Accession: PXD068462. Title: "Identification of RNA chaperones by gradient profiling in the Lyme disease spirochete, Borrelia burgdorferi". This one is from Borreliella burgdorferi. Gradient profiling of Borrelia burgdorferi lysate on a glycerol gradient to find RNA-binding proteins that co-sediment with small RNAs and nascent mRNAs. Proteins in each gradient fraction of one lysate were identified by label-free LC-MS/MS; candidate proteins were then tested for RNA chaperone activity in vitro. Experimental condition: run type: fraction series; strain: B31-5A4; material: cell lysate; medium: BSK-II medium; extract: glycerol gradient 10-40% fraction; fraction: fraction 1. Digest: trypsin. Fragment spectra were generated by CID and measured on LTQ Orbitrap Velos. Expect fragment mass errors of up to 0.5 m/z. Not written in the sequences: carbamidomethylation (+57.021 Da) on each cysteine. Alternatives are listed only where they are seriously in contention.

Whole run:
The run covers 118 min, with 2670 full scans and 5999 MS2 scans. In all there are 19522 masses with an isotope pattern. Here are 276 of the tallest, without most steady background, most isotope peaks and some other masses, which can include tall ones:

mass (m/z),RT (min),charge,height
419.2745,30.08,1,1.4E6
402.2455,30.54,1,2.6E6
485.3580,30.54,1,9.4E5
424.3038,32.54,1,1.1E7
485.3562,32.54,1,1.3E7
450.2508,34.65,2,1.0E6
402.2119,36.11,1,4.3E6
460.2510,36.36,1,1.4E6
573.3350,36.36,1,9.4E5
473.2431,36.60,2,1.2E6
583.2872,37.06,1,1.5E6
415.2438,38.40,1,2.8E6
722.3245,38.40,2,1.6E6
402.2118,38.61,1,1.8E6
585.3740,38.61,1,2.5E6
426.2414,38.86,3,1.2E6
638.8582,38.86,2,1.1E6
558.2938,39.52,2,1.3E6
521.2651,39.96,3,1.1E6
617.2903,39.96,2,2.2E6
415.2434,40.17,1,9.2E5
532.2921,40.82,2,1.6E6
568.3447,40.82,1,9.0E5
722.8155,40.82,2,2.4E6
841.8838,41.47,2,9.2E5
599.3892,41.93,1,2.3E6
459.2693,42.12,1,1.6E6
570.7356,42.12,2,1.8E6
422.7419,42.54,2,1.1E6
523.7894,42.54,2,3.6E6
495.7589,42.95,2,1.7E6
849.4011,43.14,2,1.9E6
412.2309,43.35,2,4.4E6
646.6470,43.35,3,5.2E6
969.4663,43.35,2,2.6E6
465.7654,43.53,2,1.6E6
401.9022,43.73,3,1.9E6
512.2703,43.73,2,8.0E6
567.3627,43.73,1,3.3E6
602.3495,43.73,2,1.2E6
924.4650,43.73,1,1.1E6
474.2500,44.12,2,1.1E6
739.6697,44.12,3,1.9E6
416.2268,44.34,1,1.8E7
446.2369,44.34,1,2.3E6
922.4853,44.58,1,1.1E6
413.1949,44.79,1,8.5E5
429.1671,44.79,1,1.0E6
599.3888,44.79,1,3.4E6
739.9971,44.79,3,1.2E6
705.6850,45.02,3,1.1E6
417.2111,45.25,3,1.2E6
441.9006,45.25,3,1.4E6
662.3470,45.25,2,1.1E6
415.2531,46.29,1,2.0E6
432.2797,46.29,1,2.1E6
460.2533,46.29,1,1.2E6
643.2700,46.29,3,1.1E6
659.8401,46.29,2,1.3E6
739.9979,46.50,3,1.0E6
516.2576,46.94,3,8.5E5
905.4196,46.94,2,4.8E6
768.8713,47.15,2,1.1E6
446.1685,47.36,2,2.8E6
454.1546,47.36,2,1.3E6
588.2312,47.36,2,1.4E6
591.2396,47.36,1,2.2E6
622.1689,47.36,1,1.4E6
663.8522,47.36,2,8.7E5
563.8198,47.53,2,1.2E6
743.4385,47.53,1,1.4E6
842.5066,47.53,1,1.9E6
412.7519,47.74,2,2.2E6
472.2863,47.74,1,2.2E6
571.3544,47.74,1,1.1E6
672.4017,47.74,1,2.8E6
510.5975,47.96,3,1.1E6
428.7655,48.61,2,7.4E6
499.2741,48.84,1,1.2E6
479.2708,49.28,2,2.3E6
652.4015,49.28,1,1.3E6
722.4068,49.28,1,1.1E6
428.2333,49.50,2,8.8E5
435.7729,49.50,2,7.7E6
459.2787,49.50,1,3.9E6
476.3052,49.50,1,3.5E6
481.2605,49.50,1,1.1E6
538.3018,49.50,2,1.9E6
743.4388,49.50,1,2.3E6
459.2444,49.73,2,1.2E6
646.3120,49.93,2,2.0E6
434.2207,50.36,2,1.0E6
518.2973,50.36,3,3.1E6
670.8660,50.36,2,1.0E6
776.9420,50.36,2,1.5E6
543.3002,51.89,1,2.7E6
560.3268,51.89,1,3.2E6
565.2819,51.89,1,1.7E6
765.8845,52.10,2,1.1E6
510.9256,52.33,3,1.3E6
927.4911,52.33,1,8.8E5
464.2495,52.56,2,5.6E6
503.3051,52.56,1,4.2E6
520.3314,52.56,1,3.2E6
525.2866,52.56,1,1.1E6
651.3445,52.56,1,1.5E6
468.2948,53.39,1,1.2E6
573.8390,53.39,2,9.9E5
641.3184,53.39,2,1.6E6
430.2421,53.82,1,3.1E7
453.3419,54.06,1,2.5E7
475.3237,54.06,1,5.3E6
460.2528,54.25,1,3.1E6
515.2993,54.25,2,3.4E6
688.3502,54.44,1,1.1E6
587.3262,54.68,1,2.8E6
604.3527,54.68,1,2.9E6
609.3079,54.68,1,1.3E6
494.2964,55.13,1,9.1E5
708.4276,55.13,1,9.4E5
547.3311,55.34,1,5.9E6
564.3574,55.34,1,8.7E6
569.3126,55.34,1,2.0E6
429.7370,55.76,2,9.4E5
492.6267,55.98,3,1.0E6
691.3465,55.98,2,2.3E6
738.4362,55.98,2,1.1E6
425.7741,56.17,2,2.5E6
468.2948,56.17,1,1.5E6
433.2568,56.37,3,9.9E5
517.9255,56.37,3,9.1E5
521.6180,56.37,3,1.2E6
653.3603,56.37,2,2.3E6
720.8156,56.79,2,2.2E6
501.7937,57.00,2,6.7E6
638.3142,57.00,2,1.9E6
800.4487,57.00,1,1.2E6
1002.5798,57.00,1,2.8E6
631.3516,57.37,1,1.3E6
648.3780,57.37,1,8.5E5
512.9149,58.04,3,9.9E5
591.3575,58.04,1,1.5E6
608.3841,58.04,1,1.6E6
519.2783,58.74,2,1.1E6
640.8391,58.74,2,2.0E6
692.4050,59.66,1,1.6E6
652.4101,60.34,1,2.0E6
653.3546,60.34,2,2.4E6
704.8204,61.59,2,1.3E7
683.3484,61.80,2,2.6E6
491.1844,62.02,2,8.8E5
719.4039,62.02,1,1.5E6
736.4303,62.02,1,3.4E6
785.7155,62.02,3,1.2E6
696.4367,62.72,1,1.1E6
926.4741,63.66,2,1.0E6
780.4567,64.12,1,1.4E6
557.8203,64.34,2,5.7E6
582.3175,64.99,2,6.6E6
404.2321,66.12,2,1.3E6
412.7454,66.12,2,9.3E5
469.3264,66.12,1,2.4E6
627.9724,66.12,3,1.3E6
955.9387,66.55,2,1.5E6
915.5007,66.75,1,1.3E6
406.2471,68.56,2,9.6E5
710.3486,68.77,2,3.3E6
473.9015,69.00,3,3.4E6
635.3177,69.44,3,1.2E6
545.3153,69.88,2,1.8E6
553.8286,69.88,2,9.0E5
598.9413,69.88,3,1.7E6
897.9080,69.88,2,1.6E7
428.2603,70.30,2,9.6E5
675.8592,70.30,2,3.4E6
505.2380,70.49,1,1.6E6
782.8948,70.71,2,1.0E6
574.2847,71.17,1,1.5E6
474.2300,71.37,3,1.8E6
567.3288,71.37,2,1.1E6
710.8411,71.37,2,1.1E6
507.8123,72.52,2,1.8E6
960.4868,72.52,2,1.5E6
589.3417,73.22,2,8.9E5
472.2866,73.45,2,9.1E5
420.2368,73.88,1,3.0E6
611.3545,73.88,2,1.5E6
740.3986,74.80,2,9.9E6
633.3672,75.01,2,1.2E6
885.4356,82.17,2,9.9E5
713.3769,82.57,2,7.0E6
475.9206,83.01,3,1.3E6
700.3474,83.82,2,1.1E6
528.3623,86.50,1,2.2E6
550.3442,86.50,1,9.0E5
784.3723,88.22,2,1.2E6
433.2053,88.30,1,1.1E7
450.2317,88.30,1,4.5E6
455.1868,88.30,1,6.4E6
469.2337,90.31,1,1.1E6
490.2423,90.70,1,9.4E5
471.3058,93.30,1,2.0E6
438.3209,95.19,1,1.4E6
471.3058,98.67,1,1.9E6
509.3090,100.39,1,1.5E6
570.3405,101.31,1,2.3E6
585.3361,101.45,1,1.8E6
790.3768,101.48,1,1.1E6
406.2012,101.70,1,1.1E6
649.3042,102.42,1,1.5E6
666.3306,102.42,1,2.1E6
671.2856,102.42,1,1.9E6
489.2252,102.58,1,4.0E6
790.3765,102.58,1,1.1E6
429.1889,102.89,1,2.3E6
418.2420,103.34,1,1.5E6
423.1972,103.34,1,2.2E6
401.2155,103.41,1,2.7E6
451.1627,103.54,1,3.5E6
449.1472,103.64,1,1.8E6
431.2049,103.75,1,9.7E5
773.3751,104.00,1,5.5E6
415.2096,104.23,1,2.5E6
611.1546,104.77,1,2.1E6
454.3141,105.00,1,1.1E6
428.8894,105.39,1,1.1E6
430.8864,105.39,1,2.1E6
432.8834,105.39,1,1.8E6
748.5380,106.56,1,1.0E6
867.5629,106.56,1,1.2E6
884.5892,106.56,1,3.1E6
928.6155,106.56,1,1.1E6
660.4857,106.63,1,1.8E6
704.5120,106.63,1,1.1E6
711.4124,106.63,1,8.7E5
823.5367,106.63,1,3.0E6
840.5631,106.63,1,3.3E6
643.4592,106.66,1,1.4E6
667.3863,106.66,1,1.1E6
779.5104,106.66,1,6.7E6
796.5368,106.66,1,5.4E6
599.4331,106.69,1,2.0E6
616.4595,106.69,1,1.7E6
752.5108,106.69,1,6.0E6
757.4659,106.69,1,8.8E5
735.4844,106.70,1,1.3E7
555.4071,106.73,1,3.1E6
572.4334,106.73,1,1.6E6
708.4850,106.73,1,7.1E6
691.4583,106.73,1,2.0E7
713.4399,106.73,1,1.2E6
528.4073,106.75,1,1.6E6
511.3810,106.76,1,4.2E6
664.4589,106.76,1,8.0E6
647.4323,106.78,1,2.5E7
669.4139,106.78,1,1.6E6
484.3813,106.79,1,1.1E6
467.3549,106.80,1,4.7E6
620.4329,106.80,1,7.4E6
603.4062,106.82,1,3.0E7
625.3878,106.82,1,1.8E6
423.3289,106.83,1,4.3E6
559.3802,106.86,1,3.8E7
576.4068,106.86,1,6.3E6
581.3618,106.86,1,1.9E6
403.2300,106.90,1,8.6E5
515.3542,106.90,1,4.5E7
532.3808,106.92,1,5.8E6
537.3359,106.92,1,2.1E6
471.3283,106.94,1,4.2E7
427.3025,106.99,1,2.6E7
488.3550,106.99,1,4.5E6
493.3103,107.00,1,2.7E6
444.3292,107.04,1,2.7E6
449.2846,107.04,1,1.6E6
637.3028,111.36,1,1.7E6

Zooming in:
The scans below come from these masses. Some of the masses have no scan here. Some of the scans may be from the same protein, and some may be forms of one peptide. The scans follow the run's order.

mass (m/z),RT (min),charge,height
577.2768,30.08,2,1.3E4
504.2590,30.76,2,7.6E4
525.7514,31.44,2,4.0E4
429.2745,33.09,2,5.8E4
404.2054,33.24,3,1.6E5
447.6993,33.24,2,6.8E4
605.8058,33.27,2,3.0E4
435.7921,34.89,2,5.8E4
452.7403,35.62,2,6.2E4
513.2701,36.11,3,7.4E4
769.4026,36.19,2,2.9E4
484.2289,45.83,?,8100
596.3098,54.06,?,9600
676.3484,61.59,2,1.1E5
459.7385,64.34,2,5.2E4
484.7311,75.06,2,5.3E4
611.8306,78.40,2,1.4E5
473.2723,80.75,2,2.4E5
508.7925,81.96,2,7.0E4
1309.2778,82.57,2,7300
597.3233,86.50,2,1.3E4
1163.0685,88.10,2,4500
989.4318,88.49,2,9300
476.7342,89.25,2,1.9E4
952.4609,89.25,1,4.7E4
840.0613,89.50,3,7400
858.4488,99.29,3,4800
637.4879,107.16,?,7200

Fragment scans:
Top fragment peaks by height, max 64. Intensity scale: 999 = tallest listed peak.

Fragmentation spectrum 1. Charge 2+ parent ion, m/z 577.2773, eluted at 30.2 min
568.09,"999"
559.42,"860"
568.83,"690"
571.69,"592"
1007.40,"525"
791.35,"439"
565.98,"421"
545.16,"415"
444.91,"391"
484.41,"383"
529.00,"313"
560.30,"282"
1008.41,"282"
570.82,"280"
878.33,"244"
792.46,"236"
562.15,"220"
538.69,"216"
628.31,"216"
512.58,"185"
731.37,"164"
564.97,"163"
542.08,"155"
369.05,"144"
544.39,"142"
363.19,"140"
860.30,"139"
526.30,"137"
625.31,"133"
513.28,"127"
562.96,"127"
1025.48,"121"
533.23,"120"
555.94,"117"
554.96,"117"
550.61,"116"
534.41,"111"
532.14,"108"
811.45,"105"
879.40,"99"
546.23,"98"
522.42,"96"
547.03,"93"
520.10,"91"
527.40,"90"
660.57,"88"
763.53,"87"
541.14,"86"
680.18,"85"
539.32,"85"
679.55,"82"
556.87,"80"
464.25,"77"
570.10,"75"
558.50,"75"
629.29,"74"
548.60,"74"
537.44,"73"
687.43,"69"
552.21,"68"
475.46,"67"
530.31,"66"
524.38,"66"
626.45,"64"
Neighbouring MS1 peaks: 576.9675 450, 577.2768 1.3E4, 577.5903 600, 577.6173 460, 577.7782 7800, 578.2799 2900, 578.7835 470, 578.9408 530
Interpretation: GERGEVYSEK 98%
Annotation: y3+ at 363.19 | y8++ at 484.41 | y4+ at 526.30 | y9++ at 548.60 | precursor-H2O++ at 568.09 | y5+ at 625.31 | y5+ isotope at 626.45 | b6+ at 628.31 | b6+ isotope at 629.29 | b7+ at 791.35 | b7+ isotope at 792.46 | y7+ at 811.45 | b8-H2O+ at 860.30 | b8+ at 878.33 | b8+ isotope at 879.40 | b9+ at 1007.40 | b9+ isotope at 1008.41

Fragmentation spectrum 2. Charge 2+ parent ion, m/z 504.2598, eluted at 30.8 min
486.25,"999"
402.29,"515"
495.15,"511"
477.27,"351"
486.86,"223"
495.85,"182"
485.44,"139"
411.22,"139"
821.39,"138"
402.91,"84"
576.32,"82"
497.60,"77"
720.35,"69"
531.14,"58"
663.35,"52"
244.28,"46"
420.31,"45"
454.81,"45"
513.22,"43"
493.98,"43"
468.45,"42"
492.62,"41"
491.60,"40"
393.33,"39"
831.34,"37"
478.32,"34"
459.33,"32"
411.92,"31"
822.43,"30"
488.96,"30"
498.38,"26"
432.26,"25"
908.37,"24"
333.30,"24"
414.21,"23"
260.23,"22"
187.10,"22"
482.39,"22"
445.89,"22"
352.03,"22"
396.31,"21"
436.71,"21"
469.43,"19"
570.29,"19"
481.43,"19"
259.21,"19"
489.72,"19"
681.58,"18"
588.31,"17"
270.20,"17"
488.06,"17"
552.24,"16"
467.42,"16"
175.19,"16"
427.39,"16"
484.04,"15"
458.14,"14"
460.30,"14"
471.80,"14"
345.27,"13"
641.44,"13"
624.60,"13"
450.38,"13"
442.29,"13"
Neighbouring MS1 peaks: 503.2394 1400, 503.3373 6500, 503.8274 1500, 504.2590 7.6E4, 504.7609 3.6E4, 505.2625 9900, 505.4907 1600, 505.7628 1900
Interpretation: VSTGSVGSSAR 99%
Annotation: b2+ at 187.10 | a3+ at 260.23 | y3+ at 333.30 | y9-H2O++ or y4-H2O+ at 402.29 | y9++ at 411.22 | b5-H2O+ at 414.21 | y4+ at 420.31 | b5+ at 432.26 | y10++ at 454.81 | y5-H2O+ at 459.33 | y5+ at 477.27 | y5+ isotope at 478.32 | precursor-H2O++ at 495.15 | b6-H2O+ at 513.22 | b6+ at 531.14 | y6+ at 576.32 | y7+ at 663.35 | y8+ at 720.35 | y9+ at 821.39 | y9+ isotope at 822.43 | y10+ at 908.37

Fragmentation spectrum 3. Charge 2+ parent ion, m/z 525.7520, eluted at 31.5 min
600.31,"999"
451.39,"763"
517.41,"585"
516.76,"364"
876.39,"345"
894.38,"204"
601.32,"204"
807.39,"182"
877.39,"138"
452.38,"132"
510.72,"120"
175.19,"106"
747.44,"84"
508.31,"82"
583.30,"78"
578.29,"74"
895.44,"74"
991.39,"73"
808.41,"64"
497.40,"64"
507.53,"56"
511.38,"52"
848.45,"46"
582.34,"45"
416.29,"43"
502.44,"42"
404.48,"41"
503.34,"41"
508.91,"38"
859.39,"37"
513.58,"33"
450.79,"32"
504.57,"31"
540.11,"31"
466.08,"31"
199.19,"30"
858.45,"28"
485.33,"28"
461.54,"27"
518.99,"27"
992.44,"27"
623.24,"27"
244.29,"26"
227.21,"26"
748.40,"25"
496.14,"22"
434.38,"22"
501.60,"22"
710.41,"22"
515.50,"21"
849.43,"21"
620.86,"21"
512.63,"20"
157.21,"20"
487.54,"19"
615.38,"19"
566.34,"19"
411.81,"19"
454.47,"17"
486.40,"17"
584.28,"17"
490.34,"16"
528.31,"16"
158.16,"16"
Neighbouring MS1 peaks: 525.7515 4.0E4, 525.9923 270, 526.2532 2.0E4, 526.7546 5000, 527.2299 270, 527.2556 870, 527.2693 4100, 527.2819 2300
Interpretation: RSPSGDFER 99%
Annotation: y1-H2O+ at 157.21 | y1+ at 175.19 | b2-NH3+ at 227.21 | b2+ at 244.29 | y3+ at 451.39 | y3+ isotope at 452.38 | b5+ at 485.33 | precursor-H2O++ at 516.76 | b6-H2O+ at 582.34 | b6-NH3+ at 583.30 | b6-NH3+ isotope at 584.28 | b6+ at 600.31 | b6+ isotope at 601.32 | y5+ at 623.24 | y6+ at 710.41 | b7+ at 747.44 | b7+ isotope at 748.40 | y7+ at 807.39 | y7+ isotope at 808.41 | a8+ at 848.45 | b8-H2O+ at 858.45 | b8-NH3+ at 859.39 | b8+ at 876.39 | y8+ at 894.38 | y8+ isotope at 895.44

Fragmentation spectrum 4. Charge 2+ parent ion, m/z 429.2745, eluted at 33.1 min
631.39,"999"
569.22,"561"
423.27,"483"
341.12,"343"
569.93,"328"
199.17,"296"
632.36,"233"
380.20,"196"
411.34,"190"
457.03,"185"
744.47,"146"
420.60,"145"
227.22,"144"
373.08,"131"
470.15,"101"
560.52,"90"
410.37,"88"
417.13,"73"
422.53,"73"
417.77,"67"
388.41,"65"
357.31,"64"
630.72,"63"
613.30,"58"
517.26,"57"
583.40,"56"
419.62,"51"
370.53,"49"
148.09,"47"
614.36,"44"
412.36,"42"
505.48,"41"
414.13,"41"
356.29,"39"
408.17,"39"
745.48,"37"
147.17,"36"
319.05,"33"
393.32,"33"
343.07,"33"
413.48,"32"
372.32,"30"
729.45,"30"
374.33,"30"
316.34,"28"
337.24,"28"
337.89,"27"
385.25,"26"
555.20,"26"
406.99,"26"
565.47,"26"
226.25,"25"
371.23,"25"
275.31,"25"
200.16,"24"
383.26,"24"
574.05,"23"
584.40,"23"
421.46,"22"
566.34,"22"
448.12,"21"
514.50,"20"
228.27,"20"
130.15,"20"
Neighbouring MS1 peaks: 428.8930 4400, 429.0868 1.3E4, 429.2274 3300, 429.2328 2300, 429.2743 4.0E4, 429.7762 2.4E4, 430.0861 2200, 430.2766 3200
Interpretation: IINEIKK 99%
Annotation: y1+ at 147.17 | a2+ at 199.17 | b2+ at 227.22 | y2+ at 275.31 | b3+ at 341.12 | y3-NH3+ at 371.23 | y6++ at 373.08 | y3+ at 388.41 | precursor-H2O++ at 420.60 | b4+ at 470.15 | y4+ at 517.26 | b5+ at 583.40 | b5+ isotope at 584.40 | y5-H2O+ at 613.30 | y5+ at 631.39 | y5+ isotope at 632.36 | y6+ at 744.47 | y6+ isotope at 745.48

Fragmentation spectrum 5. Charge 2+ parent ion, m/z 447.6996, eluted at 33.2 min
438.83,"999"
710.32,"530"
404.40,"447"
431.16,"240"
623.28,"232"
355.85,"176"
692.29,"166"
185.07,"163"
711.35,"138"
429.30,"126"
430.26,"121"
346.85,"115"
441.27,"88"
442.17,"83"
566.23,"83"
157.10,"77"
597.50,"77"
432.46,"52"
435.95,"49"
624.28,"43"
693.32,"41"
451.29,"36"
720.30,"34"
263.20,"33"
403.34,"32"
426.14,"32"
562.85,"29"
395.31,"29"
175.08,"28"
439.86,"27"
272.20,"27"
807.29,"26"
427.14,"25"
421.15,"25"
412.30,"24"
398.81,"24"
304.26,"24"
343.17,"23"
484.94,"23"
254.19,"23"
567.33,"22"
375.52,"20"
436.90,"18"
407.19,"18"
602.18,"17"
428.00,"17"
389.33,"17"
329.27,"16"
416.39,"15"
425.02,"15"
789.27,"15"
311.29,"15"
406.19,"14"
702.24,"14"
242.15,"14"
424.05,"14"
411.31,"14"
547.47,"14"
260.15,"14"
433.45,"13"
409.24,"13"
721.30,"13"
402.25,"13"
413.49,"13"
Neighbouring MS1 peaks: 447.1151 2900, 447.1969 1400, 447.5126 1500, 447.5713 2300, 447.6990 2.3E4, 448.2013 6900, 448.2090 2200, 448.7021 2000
Relative to scan 3, the neutral mass is about 156.10 Da lighter. The peaks in common include scan 3's y1+, y3+, y5+, y6+ and y7+. Shifted by that mass: scan 3's b8+ to 720.30 (b7+ here).
Interpretation: SPSGDFER 99%
Annotation: y1+ at 175.08 | b2+ at 185.07 | b3-H2O+ at 254.19 | b3+ at 272.20 | y2+ at 304.26 | y6-H2O++ at 346.85 | y6++ at 355.85 | y7++ at 404.40 | b5-H2O+ at 426.14 | precursor-H2O++ at 438.83 | y3+ at 451.29 | y4+ at 566.23 | y4+ isotope at 567.33 | y5+ at 623.28 | y5+ isotope at 624.28 | y6-H2O+ or a7+ at 692.29 | y6+ at 710.32 | y6+ isotope at 711.35 | b7+ at 720.30 | b7+ isotope at 721.30 | y7+ at 807.29

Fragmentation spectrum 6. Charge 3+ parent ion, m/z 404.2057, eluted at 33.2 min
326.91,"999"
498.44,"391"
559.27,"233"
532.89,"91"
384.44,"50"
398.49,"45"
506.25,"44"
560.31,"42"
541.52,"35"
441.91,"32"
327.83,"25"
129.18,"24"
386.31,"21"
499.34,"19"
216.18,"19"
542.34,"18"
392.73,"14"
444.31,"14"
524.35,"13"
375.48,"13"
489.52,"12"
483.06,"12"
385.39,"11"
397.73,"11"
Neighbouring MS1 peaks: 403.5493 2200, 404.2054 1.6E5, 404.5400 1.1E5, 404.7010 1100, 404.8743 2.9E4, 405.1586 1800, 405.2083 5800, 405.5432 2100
Interpretation: SKLDDSRFDK 99%
Annotation: y1-H2O+ at 129.18 | y5++ at 326.91 | y6++ at 384.44 | precursor-H2O+++ at 398.49 | y7++ at 441.91 | y8++ at 498.44 | b9++ at 532.89 | b5+ at 559.27 | b5+ isotope at 560.31

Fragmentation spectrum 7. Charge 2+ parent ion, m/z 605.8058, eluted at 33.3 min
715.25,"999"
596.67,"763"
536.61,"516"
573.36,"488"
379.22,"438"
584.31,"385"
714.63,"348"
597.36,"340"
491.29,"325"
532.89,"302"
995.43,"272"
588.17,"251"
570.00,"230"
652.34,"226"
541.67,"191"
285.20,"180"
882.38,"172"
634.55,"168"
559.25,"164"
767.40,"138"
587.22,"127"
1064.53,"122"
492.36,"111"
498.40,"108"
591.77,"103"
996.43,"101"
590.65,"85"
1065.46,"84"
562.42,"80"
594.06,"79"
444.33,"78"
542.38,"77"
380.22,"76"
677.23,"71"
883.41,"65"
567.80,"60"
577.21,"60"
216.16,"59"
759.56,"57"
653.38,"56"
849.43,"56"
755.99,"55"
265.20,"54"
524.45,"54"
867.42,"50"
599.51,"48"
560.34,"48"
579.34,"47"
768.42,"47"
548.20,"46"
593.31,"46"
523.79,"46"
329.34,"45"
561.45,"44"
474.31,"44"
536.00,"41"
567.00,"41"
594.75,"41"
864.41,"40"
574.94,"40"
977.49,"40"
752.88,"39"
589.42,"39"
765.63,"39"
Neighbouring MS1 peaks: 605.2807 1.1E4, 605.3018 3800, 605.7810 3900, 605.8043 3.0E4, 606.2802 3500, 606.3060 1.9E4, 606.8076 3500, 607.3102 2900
Same neutral mass as scan 6, at another charge and at about the same time. Recurring here: that scan's b5+, b9++ and y8++.
Interpretation: SKLDDSRFDK 99%
Annotation: b2+ at 216.16 | b3+ at 329.34 | b4+ at 444.33 | y8++ at 498.40 | b9++ at 532.89 | y4-NH3+ at 548.20 | b5+ at 559.25 | b5+ isotope at 560.34 | y9++ at 562.42 | precursor-H2O++ at 596.67 | y5+ at 652.34 | y5+ isotope at 653.38 | y6+ at 767.40 | y6+ isotope at 768.42 | y7-H2O+ at 864.41 | y7+ at 882.38 | y7+ isotope at 883.41 | y8-H2O+ at 977.49 | y8+ at 995.43 | y8+ isotope at 996.43 | b9+ at 1064.53 | b9+ isotope at 1065.46

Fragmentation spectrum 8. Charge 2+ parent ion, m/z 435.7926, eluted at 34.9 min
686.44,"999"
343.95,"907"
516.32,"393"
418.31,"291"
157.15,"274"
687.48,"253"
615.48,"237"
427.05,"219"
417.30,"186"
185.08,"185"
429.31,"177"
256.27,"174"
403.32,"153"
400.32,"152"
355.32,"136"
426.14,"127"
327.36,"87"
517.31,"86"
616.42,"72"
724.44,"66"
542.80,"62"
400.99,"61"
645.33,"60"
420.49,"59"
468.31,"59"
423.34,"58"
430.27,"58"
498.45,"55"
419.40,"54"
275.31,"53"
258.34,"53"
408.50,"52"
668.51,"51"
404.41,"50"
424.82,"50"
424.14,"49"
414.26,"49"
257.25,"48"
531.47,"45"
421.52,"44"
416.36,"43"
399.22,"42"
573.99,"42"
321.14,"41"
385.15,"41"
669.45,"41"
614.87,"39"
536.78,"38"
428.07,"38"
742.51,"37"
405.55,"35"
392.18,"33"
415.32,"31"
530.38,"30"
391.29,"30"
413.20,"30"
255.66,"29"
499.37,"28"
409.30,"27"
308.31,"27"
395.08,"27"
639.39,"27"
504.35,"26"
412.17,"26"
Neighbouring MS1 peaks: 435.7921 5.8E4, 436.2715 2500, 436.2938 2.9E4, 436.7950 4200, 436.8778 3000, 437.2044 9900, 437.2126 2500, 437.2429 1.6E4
Interpretation: AIAVIKQK 99%
Annotation: a2+ at 157.15 | b2+ at 185.08 | b3+ at 256.27 | y2+ at 275.31 | y6++ at 343.95 | b4+ at 355.32 | y7++ at 400.32 | y3+ at 403.32 | y3+ isotope at 404.41 | precursor-H2O++ at 427.05 | b5+ at 468.31 | y4+ at 516.32 | y4+ isotope at 517.31 | y5+ at 615.48 | y5+ isotope at 616.42 | y6+ at 686.44 | y6+ isotope at 687.48 | b7+ at 724.44

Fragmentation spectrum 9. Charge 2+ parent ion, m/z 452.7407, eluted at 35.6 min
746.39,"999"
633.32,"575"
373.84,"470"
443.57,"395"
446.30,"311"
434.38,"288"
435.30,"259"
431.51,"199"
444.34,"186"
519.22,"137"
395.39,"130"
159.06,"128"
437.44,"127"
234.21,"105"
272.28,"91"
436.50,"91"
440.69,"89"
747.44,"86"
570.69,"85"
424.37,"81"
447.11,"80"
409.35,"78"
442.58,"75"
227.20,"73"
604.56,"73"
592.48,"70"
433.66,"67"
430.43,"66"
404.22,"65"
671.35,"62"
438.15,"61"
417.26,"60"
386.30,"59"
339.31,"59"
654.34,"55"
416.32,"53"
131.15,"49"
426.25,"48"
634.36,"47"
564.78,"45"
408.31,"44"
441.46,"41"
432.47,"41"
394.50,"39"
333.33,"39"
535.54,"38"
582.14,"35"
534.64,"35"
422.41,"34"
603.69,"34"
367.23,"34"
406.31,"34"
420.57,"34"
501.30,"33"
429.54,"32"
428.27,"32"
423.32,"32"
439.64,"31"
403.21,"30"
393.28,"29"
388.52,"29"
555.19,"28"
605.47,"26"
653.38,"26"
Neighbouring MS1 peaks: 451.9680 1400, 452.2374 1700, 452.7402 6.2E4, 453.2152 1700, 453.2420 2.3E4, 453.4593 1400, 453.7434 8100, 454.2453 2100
Interpretation: SALNDAVSK 99%
Annotation: a2+ at 131.15 | b2+ at 159.06 | y2+ at 234.21 | b3+ at 272.28 | y3+ at 333.33 | y7++ at 373.84 | y4+ at 404.22 | precursor-H2O++ at 443.57 | y5+ at 519.22 | b6-NH3+ at 555.19 | y6+ at 633.32 | y6+ isotope at 634.36 | b7-H2O+ at 653.38 | b7-NH3+ at 654.34 | b7+ at 671.35 | y7+ at 746.39 | y7+ isotope at 747.44

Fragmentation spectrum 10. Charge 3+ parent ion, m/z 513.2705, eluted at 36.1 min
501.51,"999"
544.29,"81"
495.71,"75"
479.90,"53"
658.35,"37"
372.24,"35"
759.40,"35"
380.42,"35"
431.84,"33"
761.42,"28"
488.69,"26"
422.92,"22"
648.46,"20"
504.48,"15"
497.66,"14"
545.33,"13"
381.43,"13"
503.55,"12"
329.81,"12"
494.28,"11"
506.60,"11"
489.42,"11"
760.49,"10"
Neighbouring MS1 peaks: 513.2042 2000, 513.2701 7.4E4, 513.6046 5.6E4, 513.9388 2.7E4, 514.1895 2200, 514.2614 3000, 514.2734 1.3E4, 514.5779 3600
Interpretation: EIIHQSATNPNSVK 90%
Annotation: y7++ at 380.42 | b8-H2O++ at 431.84 | y5+ at 544.29 | y5+ isotope at 545.33 | y6+ at 658.35 | y7+ at 759.40 | y7+ isotope at 760.49 | b7-H2O+ at 761.42

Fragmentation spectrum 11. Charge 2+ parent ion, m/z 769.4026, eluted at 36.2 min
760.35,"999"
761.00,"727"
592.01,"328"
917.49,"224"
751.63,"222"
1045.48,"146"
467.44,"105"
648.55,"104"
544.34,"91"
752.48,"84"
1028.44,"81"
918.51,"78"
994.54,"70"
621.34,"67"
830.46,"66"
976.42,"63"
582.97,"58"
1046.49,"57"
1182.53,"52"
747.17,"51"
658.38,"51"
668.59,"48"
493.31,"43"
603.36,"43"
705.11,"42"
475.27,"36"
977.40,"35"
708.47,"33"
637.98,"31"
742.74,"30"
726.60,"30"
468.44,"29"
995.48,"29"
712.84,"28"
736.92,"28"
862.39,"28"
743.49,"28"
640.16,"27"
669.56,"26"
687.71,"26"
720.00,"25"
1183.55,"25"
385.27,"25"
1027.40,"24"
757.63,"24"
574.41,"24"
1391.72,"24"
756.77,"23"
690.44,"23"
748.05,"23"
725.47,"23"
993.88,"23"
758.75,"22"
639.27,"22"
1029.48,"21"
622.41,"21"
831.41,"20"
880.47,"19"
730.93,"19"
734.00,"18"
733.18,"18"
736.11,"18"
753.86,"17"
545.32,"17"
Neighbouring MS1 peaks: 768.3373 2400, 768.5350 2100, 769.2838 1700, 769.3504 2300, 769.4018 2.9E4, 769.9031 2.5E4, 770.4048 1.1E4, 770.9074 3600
Interpretation: EIIHQSATNPNSVK 99%
Annotation: b4-H2O+ at 475.27 | b4+ at 493.31 | y5+ at 544.34 | y5+ isotope at 545.32 | y11++ at 592.01 | b5-H2O+ at 603.36 | b5+ at 621.34 | b5+ isotope at 622.41 | y12++ at 648.55 | y6+ at 658.38 | b6-H2O+ at 690.44 | b6+ at 708.47 | precursor-H2O++ at 760.35 | y8+ at 830.46 | y8+ isotope at 831.41 | b8-H2O+ at 862.39 | b8+ at 880.47 | y9+ at 917.49 | y9+ isotope at 918.51 | b9-H2O+ at 976.42 | b9+ at 994.54 | b9+ isotope at 995.48 | y10-NH3+ at 1028.44 | y10-NH3+ isotope at 1029.48 | y10+ at 1045.48 | y10+ isotope at 1046.49 | y11+ at 1182.53 | y11+ isotope at 1183.55

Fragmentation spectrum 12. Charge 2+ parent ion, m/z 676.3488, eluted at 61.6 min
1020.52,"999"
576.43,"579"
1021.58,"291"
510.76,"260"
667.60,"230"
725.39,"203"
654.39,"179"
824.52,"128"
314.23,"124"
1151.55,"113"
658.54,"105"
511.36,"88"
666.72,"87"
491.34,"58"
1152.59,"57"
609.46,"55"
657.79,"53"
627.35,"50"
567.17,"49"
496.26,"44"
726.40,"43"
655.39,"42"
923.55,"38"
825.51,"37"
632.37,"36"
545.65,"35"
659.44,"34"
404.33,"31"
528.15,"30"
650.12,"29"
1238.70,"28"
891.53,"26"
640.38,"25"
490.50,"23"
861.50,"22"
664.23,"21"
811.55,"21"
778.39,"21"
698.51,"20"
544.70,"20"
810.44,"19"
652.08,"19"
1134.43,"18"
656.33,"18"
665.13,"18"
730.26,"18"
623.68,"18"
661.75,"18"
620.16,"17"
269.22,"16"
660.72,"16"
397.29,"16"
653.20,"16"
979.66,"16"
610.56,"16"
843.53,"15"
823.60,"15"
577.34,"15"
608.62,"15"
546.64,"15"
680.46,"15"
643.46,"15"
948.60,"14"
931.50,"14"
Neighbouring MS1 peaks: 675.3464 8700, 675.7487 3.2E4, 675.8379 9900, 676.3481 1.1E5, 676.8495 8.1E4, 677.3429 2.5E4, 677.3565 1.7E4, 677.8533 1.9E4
Interpretation: ISMPVVAYSGEAK 99%
Annotation: b3-H2O+ at 314.23 | y4+ at 404.33 | y5+ at 491.34 | y10++ at 510.76 | y11++ at 576.43 | b6-H2O+ at 609.46 | b6-H2O+ isotope at 610.56 | b6+ at 627.35 | y6+ at 654.39 | y6+ isotope at 655.39 | precursor-H2O++ at 667.60 | b7+ at 698.51 | y7+ at 725.39 | y7+ isotope at 726.40 | y8+ at 824.52 | y8+ isotope at 825.51 | b8+ at 861.50 | y9+ at 923.55 | y10+ at 1020.52 | y10+ isotope at 1021.58 | y11+ at 1151.55 | y11+ isotope at 1152.59 | y12+ at 1238.70

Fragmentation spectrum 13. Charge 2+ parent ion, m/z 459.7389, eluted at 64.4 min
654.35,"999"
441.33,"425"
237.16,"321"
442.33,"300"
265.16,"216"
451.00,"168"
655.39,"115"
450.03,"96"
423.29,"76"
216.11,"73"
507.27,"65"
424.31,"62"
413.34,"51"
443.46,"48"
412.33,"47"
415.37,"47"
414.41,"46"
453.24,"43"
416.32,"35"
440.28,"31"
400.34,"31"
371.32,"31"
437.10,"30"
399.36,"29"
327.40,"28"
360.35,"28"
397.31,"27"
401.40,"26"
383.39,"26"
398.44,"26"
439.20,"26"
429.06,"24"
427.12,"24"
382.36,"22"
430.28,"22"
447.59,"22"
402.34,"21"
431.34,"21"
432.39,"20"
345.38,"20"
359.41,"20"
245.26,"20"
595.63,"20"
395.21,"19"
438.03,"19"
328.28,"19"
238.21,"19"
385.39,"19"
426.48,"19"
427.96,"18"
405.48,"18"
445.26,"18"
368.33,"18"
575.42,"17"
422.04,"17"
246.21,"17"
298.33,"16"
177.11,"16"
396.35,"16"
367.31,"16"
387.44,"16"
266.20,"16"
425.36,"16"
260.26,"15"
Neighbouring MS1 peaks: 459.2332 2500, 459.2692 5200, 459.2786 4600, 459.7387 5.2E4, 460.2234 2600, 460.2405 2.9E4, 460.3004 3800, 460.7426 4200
Interpretation: TYFFNVK 85%
Annotation: a2+ at 237.16 | b2+ at 265.16 | y3+ at 360.35 | b3+ at 412.33 | precursor-H2O++ at 451.00 | y4+ at 507.27 | y5+ at 654.35

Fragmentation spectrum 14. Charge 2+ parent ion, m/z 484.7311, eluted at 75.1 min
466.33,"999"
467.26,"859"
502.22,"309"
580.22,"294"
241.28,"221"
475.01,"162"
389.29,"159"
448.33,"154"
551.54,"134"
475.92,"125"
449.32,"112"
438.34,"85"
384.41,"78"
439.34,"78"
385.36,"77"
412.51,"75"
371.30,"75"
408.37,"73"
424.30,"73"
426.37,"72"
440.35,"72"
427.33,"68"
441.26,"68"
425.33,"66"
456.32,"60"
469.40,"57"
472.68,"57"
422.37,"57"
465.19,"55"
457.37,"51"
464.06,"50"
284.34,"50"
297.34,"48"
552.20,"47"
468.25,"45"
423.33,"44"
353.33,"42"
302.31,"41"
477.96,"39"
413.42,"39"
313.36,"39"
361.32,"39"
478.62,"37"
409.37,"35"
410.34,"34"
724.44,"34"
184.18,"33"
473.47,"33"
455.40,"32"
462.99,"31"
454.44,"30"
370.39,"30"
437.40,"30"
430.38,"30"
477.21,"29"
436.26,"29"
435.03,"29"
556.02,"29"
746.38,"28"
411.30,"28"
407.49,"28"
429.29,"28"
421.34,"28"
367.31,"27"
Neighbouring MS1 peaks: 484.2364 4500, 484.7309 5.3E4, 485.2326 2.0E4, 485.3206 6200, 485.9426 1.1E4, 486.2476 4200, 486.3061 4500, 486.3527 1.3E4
Interpretation: TMGVLPFGM(ox) 90%
Annotation: b4+ at 389.29 | b5+ at 502.22 | y5+ at 580.22 | b7+ at 746.38

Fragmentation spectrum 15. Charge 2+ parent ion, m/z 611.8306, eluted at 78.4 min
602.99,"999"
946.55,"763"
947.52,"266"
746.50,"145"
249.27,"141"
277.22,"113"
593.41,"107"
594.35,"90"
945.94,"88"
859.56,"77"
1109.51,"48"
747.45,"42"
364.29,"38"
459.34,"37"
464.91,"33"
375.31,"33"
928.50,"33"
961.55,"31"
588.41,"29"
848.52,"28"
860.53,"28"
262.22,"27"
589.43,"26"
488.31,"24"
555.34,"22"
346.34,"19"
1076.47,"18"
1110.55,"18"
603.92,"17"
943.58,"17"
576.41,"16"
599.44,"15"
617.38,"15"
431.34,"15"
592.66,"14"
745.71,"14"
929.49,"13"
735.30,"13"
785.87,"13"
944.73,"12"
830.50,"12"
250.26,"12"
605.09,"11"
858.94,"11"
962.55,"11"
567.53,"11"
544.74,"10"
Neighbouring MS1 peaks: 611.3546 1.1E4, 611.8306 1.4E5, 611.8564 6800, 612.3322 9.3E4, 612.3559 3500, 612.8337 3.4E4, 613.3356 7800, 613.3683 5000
Interpretation: IYSIEELIDK 99%
Annotation: a2+ at 249.27 | y2+ at 262.22 | b2+ at 277.22 | b3+ at 364.29 | y3+ at 375.31 | b4-H2O+ at 459.34 | y8-H2O++ at 464.91 | y4+ at 488.31 | y9++ at 555.34 | b5-H2O+ at 588.41 | precursor-H2O++ at 602.99 | y6+ at 746.50 | y6+ isotope at 747.45 | b7+ at 848.52 | y7+ at 859.56 | y7+ isotope at 860.53 | y8-H2O+ at 928.50 | y8+ at 946.55 | y8+ isotope at 947.52 | b8+ at 961.55 | b8+ isotope at 962.55 | y9+ at 1109.51 | y9+ isotope at 1110.55

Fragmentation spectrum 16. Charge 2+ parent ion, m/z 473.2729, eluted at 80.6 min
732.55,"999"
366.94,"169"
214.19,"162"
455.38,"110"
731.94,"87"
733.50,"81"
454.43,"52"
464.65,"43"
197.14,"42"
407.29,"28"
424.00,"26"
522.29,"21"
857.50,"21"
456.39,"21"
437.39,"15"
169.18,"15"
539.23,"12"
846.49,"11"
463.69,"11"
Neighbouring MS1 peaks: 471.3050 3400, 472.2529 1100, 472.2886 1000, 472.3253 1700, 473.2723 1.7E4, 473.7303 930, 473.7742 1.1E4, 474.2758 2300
Interpretation: VNPLDFLK 99%
Annotation: b2-NH3+ at 197.14 | b2+ at 214.19 | y6++ at 366.94 | y7++ at 424.00 | b5+ at 539.23 | y6+ at 732.55 | y6+ isotope at 733.50 | y7+ at 846.49

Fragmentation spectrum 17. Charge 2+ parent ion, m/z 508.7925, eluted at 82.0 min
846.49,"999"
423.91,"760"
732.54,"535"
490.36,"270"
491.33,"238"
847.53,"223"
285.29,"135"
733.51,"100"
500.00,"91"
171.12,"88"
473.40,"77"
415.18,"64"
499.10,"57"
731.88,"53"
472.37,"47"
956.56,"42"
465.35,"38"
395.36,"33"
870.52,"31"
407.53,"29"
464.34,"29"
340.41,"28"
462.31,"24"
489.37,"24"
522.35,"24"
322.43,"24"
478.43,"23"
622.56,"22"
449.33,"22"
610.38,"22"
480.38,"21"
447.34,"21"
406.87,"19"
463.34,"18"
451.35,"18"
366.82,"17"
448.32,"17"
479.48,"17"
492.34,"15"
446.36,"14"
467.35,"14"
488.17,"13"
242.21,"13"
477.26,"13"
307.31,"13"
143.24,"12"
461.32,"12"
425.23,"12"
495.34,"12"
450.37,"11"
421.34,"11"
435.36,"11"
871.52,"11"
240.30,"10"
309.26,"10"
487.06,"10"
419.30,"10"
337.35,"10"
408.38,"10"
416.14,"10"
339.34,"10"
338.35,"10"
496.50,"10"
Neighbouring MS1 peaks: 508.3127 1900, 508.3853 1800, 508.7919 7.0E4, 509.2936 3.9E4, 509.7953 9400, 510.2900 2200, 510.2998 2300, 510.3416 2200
Relative to scan 16, the neutral mass is about 71.04 Da heavier. The peaks in common include scan 16's y6+, y7+ and y7++. Shifted by that mass: scan 16's b2+ to 285.29 (b3+ here), b5+ to 610.38 (b6+ here).
Interpretation: AVNPLDFLK 99%
Annotation: b2+ at 171.12 | b3+ at 285.29 | y7++ at 423.91 | y8-H2O++ at 464.34 | y8++ at 473.40 | b5-NH3+ at 478.43 | precursor-H2O++ at 500.00 | y4+ at 522.35 | b6+ at 610.38 | y6+ at 732.54 | y6+ isotope at 733.51 | y7+ at 846.49 | y7+ isotope at 847.53 | b8+ at 870.52 | b8+ isotope at 871.52

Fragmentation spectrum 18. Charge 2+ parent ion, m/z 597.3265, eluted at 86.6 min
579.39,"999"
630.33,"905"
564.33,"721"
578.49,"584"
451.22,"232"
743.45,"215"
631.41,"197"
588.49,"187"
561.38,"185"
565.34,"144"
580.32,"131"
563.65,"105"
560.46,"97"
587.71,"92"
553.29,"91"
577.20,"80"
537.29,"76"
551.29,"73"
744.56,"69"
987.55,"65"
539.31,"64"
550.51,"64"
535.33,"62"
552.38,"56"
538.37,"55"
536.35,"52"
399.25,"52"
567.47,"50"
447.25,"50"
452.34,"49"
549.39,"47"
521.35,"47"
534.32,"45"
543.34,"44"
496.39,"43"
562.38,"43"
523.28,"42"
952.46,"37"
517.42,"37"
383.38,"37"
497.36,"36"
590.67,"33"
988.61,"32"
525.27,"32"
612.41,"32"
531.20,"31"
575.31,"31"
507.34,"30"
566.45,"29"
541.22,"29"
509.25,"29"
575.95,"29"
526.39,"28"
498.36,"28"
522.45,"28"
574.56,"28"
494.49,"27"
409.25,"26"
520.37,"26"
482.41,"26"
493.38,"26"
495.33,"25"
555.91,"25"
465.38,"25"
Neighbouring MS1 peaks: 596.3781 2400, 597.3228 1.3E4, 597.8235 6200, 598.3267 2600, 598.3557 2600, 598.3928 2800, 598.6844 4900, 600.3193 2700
Interpretation: LKTMGVLPFGM 99%
Annotation: y4+ at 451.22 | y4+ isotope at 452.34 | b5+ at 531.20 | y5+ at 564.33 | y5+ isotope at 565.34 | precursor-H2O++ at 588.49 | b6-H2O+ at 612.41 | b6+ at 630.33 | b6+ isotope at 631.41 | b7+ at 743.45 | b7+ isotope at 744.56 | y9+ at 952.46 | b9+ at 987.55 | b9+ isotope at 988.61

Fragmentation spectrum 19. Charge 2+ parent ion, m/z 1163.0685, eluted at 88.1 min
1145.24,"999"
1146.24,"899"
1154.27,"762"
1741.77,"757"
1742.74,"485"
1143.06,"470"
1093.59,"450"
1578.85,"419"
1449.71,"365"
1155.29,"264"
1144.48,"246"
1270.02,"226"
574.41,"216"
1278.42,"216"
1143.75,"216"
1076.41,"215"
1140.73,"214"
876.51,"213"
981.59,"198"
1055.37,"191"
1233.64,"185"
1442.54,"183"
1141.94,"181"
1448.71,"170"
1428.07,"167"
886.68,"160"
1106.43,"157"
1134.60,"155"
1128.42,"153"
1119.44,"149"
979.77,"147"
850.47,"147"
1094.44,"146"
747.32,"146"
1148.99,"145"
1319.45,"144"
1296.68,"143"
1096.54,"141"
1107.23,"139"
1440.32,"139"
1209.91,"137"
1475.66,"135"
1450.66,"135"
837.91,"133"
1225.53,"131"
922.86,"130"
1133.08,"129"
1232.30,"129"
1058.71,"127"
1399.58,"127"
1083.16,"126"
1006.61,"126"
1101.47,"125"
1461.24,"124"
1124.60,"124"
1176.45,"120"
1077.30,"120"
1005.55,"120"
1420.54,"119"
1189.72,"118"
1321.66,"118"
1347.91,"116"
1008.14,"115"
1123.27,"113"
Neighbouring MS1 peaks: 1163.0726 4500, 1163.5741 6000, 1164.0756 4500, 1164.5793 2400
Interpretation: HSIFVYEENINEFESNLLK 99%
Annotation: y5+ at 574.41 | b6+ at 747.32 | y7+ at 850.47 | b7+ at 876.51 | b8+ at 1005.55 | y9+ at 1093.59 | y9+ isotope at 1094.44 | b9-H2O+ at 1101.47 | b9+ at 1119.44 | precursor-H2O++ at 1154.27 | y12+ at 1449.71 | y12+ isotope at 1450.66 | b12+ at 1475.66 | y13+ at 1578.85 | y14+ at 1741.77 | y14+ isotope at 1742.74

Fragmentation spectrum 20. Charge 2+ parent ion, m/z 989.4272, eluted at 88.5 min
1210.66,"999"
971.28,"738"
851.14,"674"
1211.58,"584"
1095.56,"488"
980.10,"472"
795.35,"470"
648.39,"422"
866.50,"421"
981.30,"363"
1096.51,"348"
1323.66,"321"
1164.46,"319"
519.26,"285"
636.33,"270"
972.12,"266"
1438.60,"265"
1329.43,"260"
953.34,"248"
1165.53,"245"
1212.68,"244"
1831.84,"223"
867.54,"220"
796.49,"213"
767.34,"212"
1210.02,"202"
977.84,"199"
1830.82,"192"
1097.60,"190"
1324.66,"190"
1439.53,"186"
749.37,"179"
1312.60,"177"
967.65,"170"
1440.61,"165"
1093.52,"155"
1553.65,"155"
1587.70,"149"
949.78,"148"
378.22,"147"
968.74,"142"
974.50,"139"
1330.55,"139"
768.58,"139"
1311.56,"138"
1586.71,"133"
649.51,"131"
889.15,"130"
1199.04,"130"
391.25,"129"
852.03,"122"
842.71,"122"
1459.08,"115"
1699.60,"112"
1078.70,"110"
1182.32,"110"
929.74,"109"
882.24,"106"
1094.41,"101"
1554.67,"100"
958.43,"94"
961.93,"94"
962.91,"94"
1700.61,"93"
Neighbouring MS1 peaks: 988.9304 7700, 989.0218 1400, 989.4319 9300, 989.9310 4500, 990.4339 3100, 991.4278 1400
Interpretation: EFFDDLDNDAFEQMIK as its M+1 isotope 90%
Annotation: y3+ at 391.25 | y4+ at 519.26 | b5-H2O+ at 636.33 | y5+ at 648.39 | y5+ isotope at 649.51 | b6-H2O+ at 749.37 | b6+ at 767.34 | y6+ at 795.35 | y6+ isotope at 796.49 | y14++ at 851.14 | y7+ at 866.50 | y7+ isotope at 867.54 | b7+ at 882.24 | precursor-H2O++ at 980.10 | b9-H2O+ at 1093.52 | y9+ at 1095.56 | y9+ isotope at 1096.51 | b10-H2O+ at 1164.46 | b10-H2O+ isotope at 1165.53 | y10+ at 1210.66 | y10+ isotope at 1211.58 | b11-H2O+ at 1311.56 | b11-NH3+ at 1312.60 | y11+ at 1323.66 | y11+ isotope at 1324.66 | b11+ at 1329.43 | b11+ isotope at 1330.55 | y12+ at 1438.60 | y12+ isotope at 1439.53 | y13+ at 1553.65 | y13+ isotope at 1554.67 | b13+ at 1586.71 | b13+ isotope at 1587.70 | b14-H2O+ at 1699.60 | b15+ or y15-NH3+ at 1830.82

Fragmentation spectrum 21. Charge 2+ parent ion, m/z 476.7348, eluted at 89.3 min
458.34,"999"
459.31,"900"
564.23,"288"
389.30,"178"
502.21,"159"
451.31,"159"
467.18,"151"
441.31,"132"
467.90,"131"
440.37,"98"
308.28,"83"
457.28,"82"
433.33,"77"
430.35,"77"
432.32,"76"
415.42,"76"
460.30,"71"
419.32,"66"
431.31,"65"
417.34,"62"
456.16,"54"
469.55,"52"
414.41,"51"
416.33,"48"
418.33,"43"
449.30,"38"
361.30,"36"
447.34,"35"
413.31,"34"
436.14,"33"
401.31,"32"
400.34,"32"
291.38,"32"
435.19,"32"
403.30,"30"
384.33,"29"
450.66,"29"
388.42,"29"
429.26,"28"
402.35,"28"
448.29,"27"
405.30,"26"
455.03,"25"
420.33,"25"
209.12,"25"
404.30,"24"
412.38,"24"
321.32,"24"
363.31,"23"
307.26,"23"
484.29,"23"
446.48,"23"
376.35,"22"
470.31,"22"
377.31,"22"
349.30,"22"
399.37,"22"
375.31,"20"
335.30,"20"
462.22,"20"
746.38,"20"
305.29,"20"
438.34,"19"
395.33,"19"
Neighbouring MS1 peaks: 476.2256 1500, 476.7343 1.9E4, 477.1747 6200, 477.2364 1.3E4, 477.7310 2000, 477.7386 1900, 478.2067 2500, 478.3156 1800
Relative to scan 14, the neutral mass is about 15.99 Da lighter. The peaks in common include scan 14's b4+, b5+ and b7+. Shifted by that mass: scan 14's y5+ to 564.23.
Interpretation: TMGVLPFGM 90%
Annotation: b4+ at 389.30 | y4+ at 451.31 | precursor-H2O++ at 467.90 | b5-H2O+ at 484.29 | b5+ at 502.21 | y5+ at 564.23 | b7+ at 746.38

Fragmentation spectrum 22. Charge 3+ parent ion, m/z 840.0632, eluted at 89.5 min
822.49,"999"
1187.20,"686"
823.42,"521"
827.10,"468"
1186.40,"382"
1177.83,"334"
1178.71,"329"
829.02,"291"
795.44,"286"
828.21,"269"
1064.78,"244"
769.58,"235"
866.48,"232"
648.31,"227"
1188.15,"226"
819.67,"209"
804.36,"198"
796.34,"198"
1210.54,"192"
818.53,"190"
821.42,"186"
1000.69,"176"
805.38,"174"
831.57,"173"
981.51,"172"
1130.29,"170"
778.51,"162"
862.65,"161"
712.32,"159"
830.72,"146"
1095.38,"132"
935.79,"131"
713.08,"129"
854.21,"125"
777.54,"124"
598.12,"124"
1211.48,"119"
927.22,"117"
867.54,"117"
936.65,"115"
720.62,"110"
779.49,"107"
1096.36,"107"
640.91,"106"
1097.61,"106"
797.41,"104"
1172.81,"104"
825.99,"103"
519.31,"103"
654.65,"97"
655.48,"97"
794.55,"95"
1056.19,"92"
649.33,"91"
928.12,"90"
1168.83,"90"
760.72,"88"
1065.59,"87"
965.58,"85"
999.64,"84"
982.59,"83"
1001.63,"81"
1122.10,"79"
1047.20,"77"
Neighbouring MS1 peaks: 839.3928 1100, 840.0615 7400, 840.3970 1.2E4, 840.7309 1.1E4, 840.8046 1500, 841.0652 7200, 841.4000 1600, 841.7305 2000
Interpretation: VSINKEFFDDLDNDAFEQMIK 99%
Annotation: y4+ at 519.31 | y5+ at 648.31 | y5+ isotope at 649.33 | b12++ at 712.32 | b13++ at 769.58 | y13++ at 777.54 | y6+ at 795.44 | b14++ at 827.10 | b15++ at 862.65 | y7+ at 866.48 | y7+ isotope at 867.54 | b8+ at 965.58 | y8+ at 981.51 | y8+ isotope at 982.59 | b17++ at 1000.69 | b18++ at 1064.78 | b19++ at 1130.29 | b20-H2O++ at 1177.83 | b20++ at 1186.40 | y10+ at 1210.54 | y10+ isotope at 1211.48

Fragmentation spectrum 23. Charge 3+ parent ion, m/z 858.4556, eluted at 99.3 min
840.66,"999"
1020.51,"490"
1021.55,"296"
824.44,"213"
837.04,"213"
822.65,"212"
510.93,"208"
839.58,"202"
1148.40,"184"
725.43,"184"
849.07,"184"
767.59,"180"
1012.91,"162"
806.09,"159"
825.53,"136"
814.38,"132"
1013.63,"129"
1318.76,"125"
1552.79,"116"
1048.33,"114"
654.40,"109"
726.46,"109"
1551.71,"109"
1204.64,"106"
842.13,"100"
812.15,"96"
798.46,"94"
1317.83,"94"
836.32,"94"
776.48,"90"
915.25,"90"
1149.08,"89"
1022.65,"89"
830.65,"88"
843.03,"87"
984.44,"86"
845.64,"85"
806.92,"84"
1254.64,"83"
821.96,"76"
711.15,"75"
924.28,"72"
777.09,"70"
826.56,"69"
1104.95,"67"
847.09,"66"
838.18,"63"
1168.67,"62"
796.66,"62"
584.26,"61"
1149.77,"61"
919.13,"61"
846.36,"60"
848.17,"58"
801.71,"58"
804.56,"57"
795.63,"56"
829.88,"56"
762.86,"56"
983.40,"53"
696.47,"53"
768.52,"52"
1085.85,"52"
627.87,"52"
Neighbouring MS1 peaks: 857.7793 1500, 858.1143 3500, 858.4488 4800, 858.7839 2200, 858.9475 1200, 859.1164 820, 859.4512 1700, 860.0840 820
Interpretation: IYSIEELIDKISM(ox)PVVAYSGEAK as its M+2 isotope 90%
Annotation: y10++ at 510.93 | y11++ at 584.26 | y12++ at 627.87 | y6+ at 654.40 | y7+ at 725.43 | y7+ isotope at 726.46 | b13-H2O++ at 767.59 | b13++ at 776.48 | y15++ at 806.09 | y8+ at 824.44 | y8+ isotope at 825.53 | b16-H2O++ at 915.25 | y17++ at 919.13 | b16++ at 924.28 | y18++ at 983.40 | y10+ at 1020.51 | y10+ isotope at 1021.55 | y19++ at 1048.33 | y21++ at 1148.40 | b21-H2O++ at 1168.67 | b10+ at 1204.64 | y12+ at 1254.64 | b11+ at 1317.83 | b13+ at 1551.71 | b13+ isotope at 1552.79

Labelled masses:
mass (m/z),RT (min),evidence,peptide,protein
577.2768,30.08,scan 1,GERGEVYSEK,bpuR
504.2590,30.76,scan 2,VSTGSVGSSAR,bpuR
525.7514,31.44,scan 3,RSPSGDFER,bpuR
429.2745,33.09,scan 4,IINEIKK,"PTS system, cellobiose-specific IIA component (H7C637)"
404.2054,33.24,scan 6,SKLDDSRFDK,bpuR
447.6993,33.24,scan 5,SPSGDFER,bpuR
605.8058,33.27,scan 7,SKLDDSRFDK,bpuR
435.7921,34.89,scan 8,AIAVIKQK,bpuR
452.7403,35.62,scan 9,SALNDAVSK,ebfC
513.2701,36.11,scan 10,EIIHQSATNPNSVK,"PTS system, cellobiose-specific IIA component (H7C637)"
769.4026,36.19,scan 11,EIIHQSATNPNSVK,"PTS system, cellobiose-specific IIA component (H7C637)"
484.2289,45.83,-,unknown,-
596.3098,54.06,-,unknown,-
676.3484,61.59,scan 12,ISMPVVAYSGEAK,"PTS system, cellobiose-specific IIA component (H7C637)"
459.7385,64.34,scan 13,TYFFNVK,bpuR
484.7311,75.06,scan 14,TMGVLPFGM(ox),ebfC
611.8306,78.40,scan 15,IYSIEELIDK,"PTS system, cellobiose-specific IIA component (H7C637)"
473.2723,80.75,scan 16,VNPLDFLK,ebfC
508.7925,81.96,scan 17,AVNPLDFLK,ebfC
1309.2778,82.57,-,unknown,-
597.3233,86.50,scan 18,LKTMGVLPFGM,ebfC
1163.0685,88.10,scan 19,HSIFVYEENINEFESNLLK,bpuR
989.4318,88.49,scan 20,EFFDDLDNDAFEQMIK as its M+1 isotope,ebfC
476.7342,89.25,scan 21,TMGVLPFGM,ebfC
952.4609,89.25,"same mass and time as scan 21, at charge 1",TMGVLPFGM,ebfC
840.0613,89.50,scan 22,VSINKEFFDDLDNDAFEQMIK,ebfC
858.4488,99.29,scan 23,IYSIEELIDKISM(ox)PVVAYSGEAK as its M+2 isotope,"PTS system, cellobiose-specific IIA component (H7C637)"
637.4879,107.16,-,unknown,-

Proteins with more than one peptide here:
- Scans 1, 2, 3, 5, 6, 7, 8, 13 and 19: 8 peptides of Transcriptional/translational repressor BpuR (bpuR, O51076). These scans cover residues 2-11, 19-25, 41-87 and 99-108 of its 122 residues.
- Scans 4, 10, 11, 12, 15 and 23: 5 peptides of PTS system, cellobiose-specific IIA component (H7C637). These scans cover residues 5-27, 65-78 and 109-115 of its 115 residues.
- Scans 9, 14, 16, 17, 18, 20, 21 and 22: 7 peptides of Nucleoid-associated protein EbfC (ebfC, O51418). These scans cover residues 2-10, 53-82 and 89-99 of its 99 residues.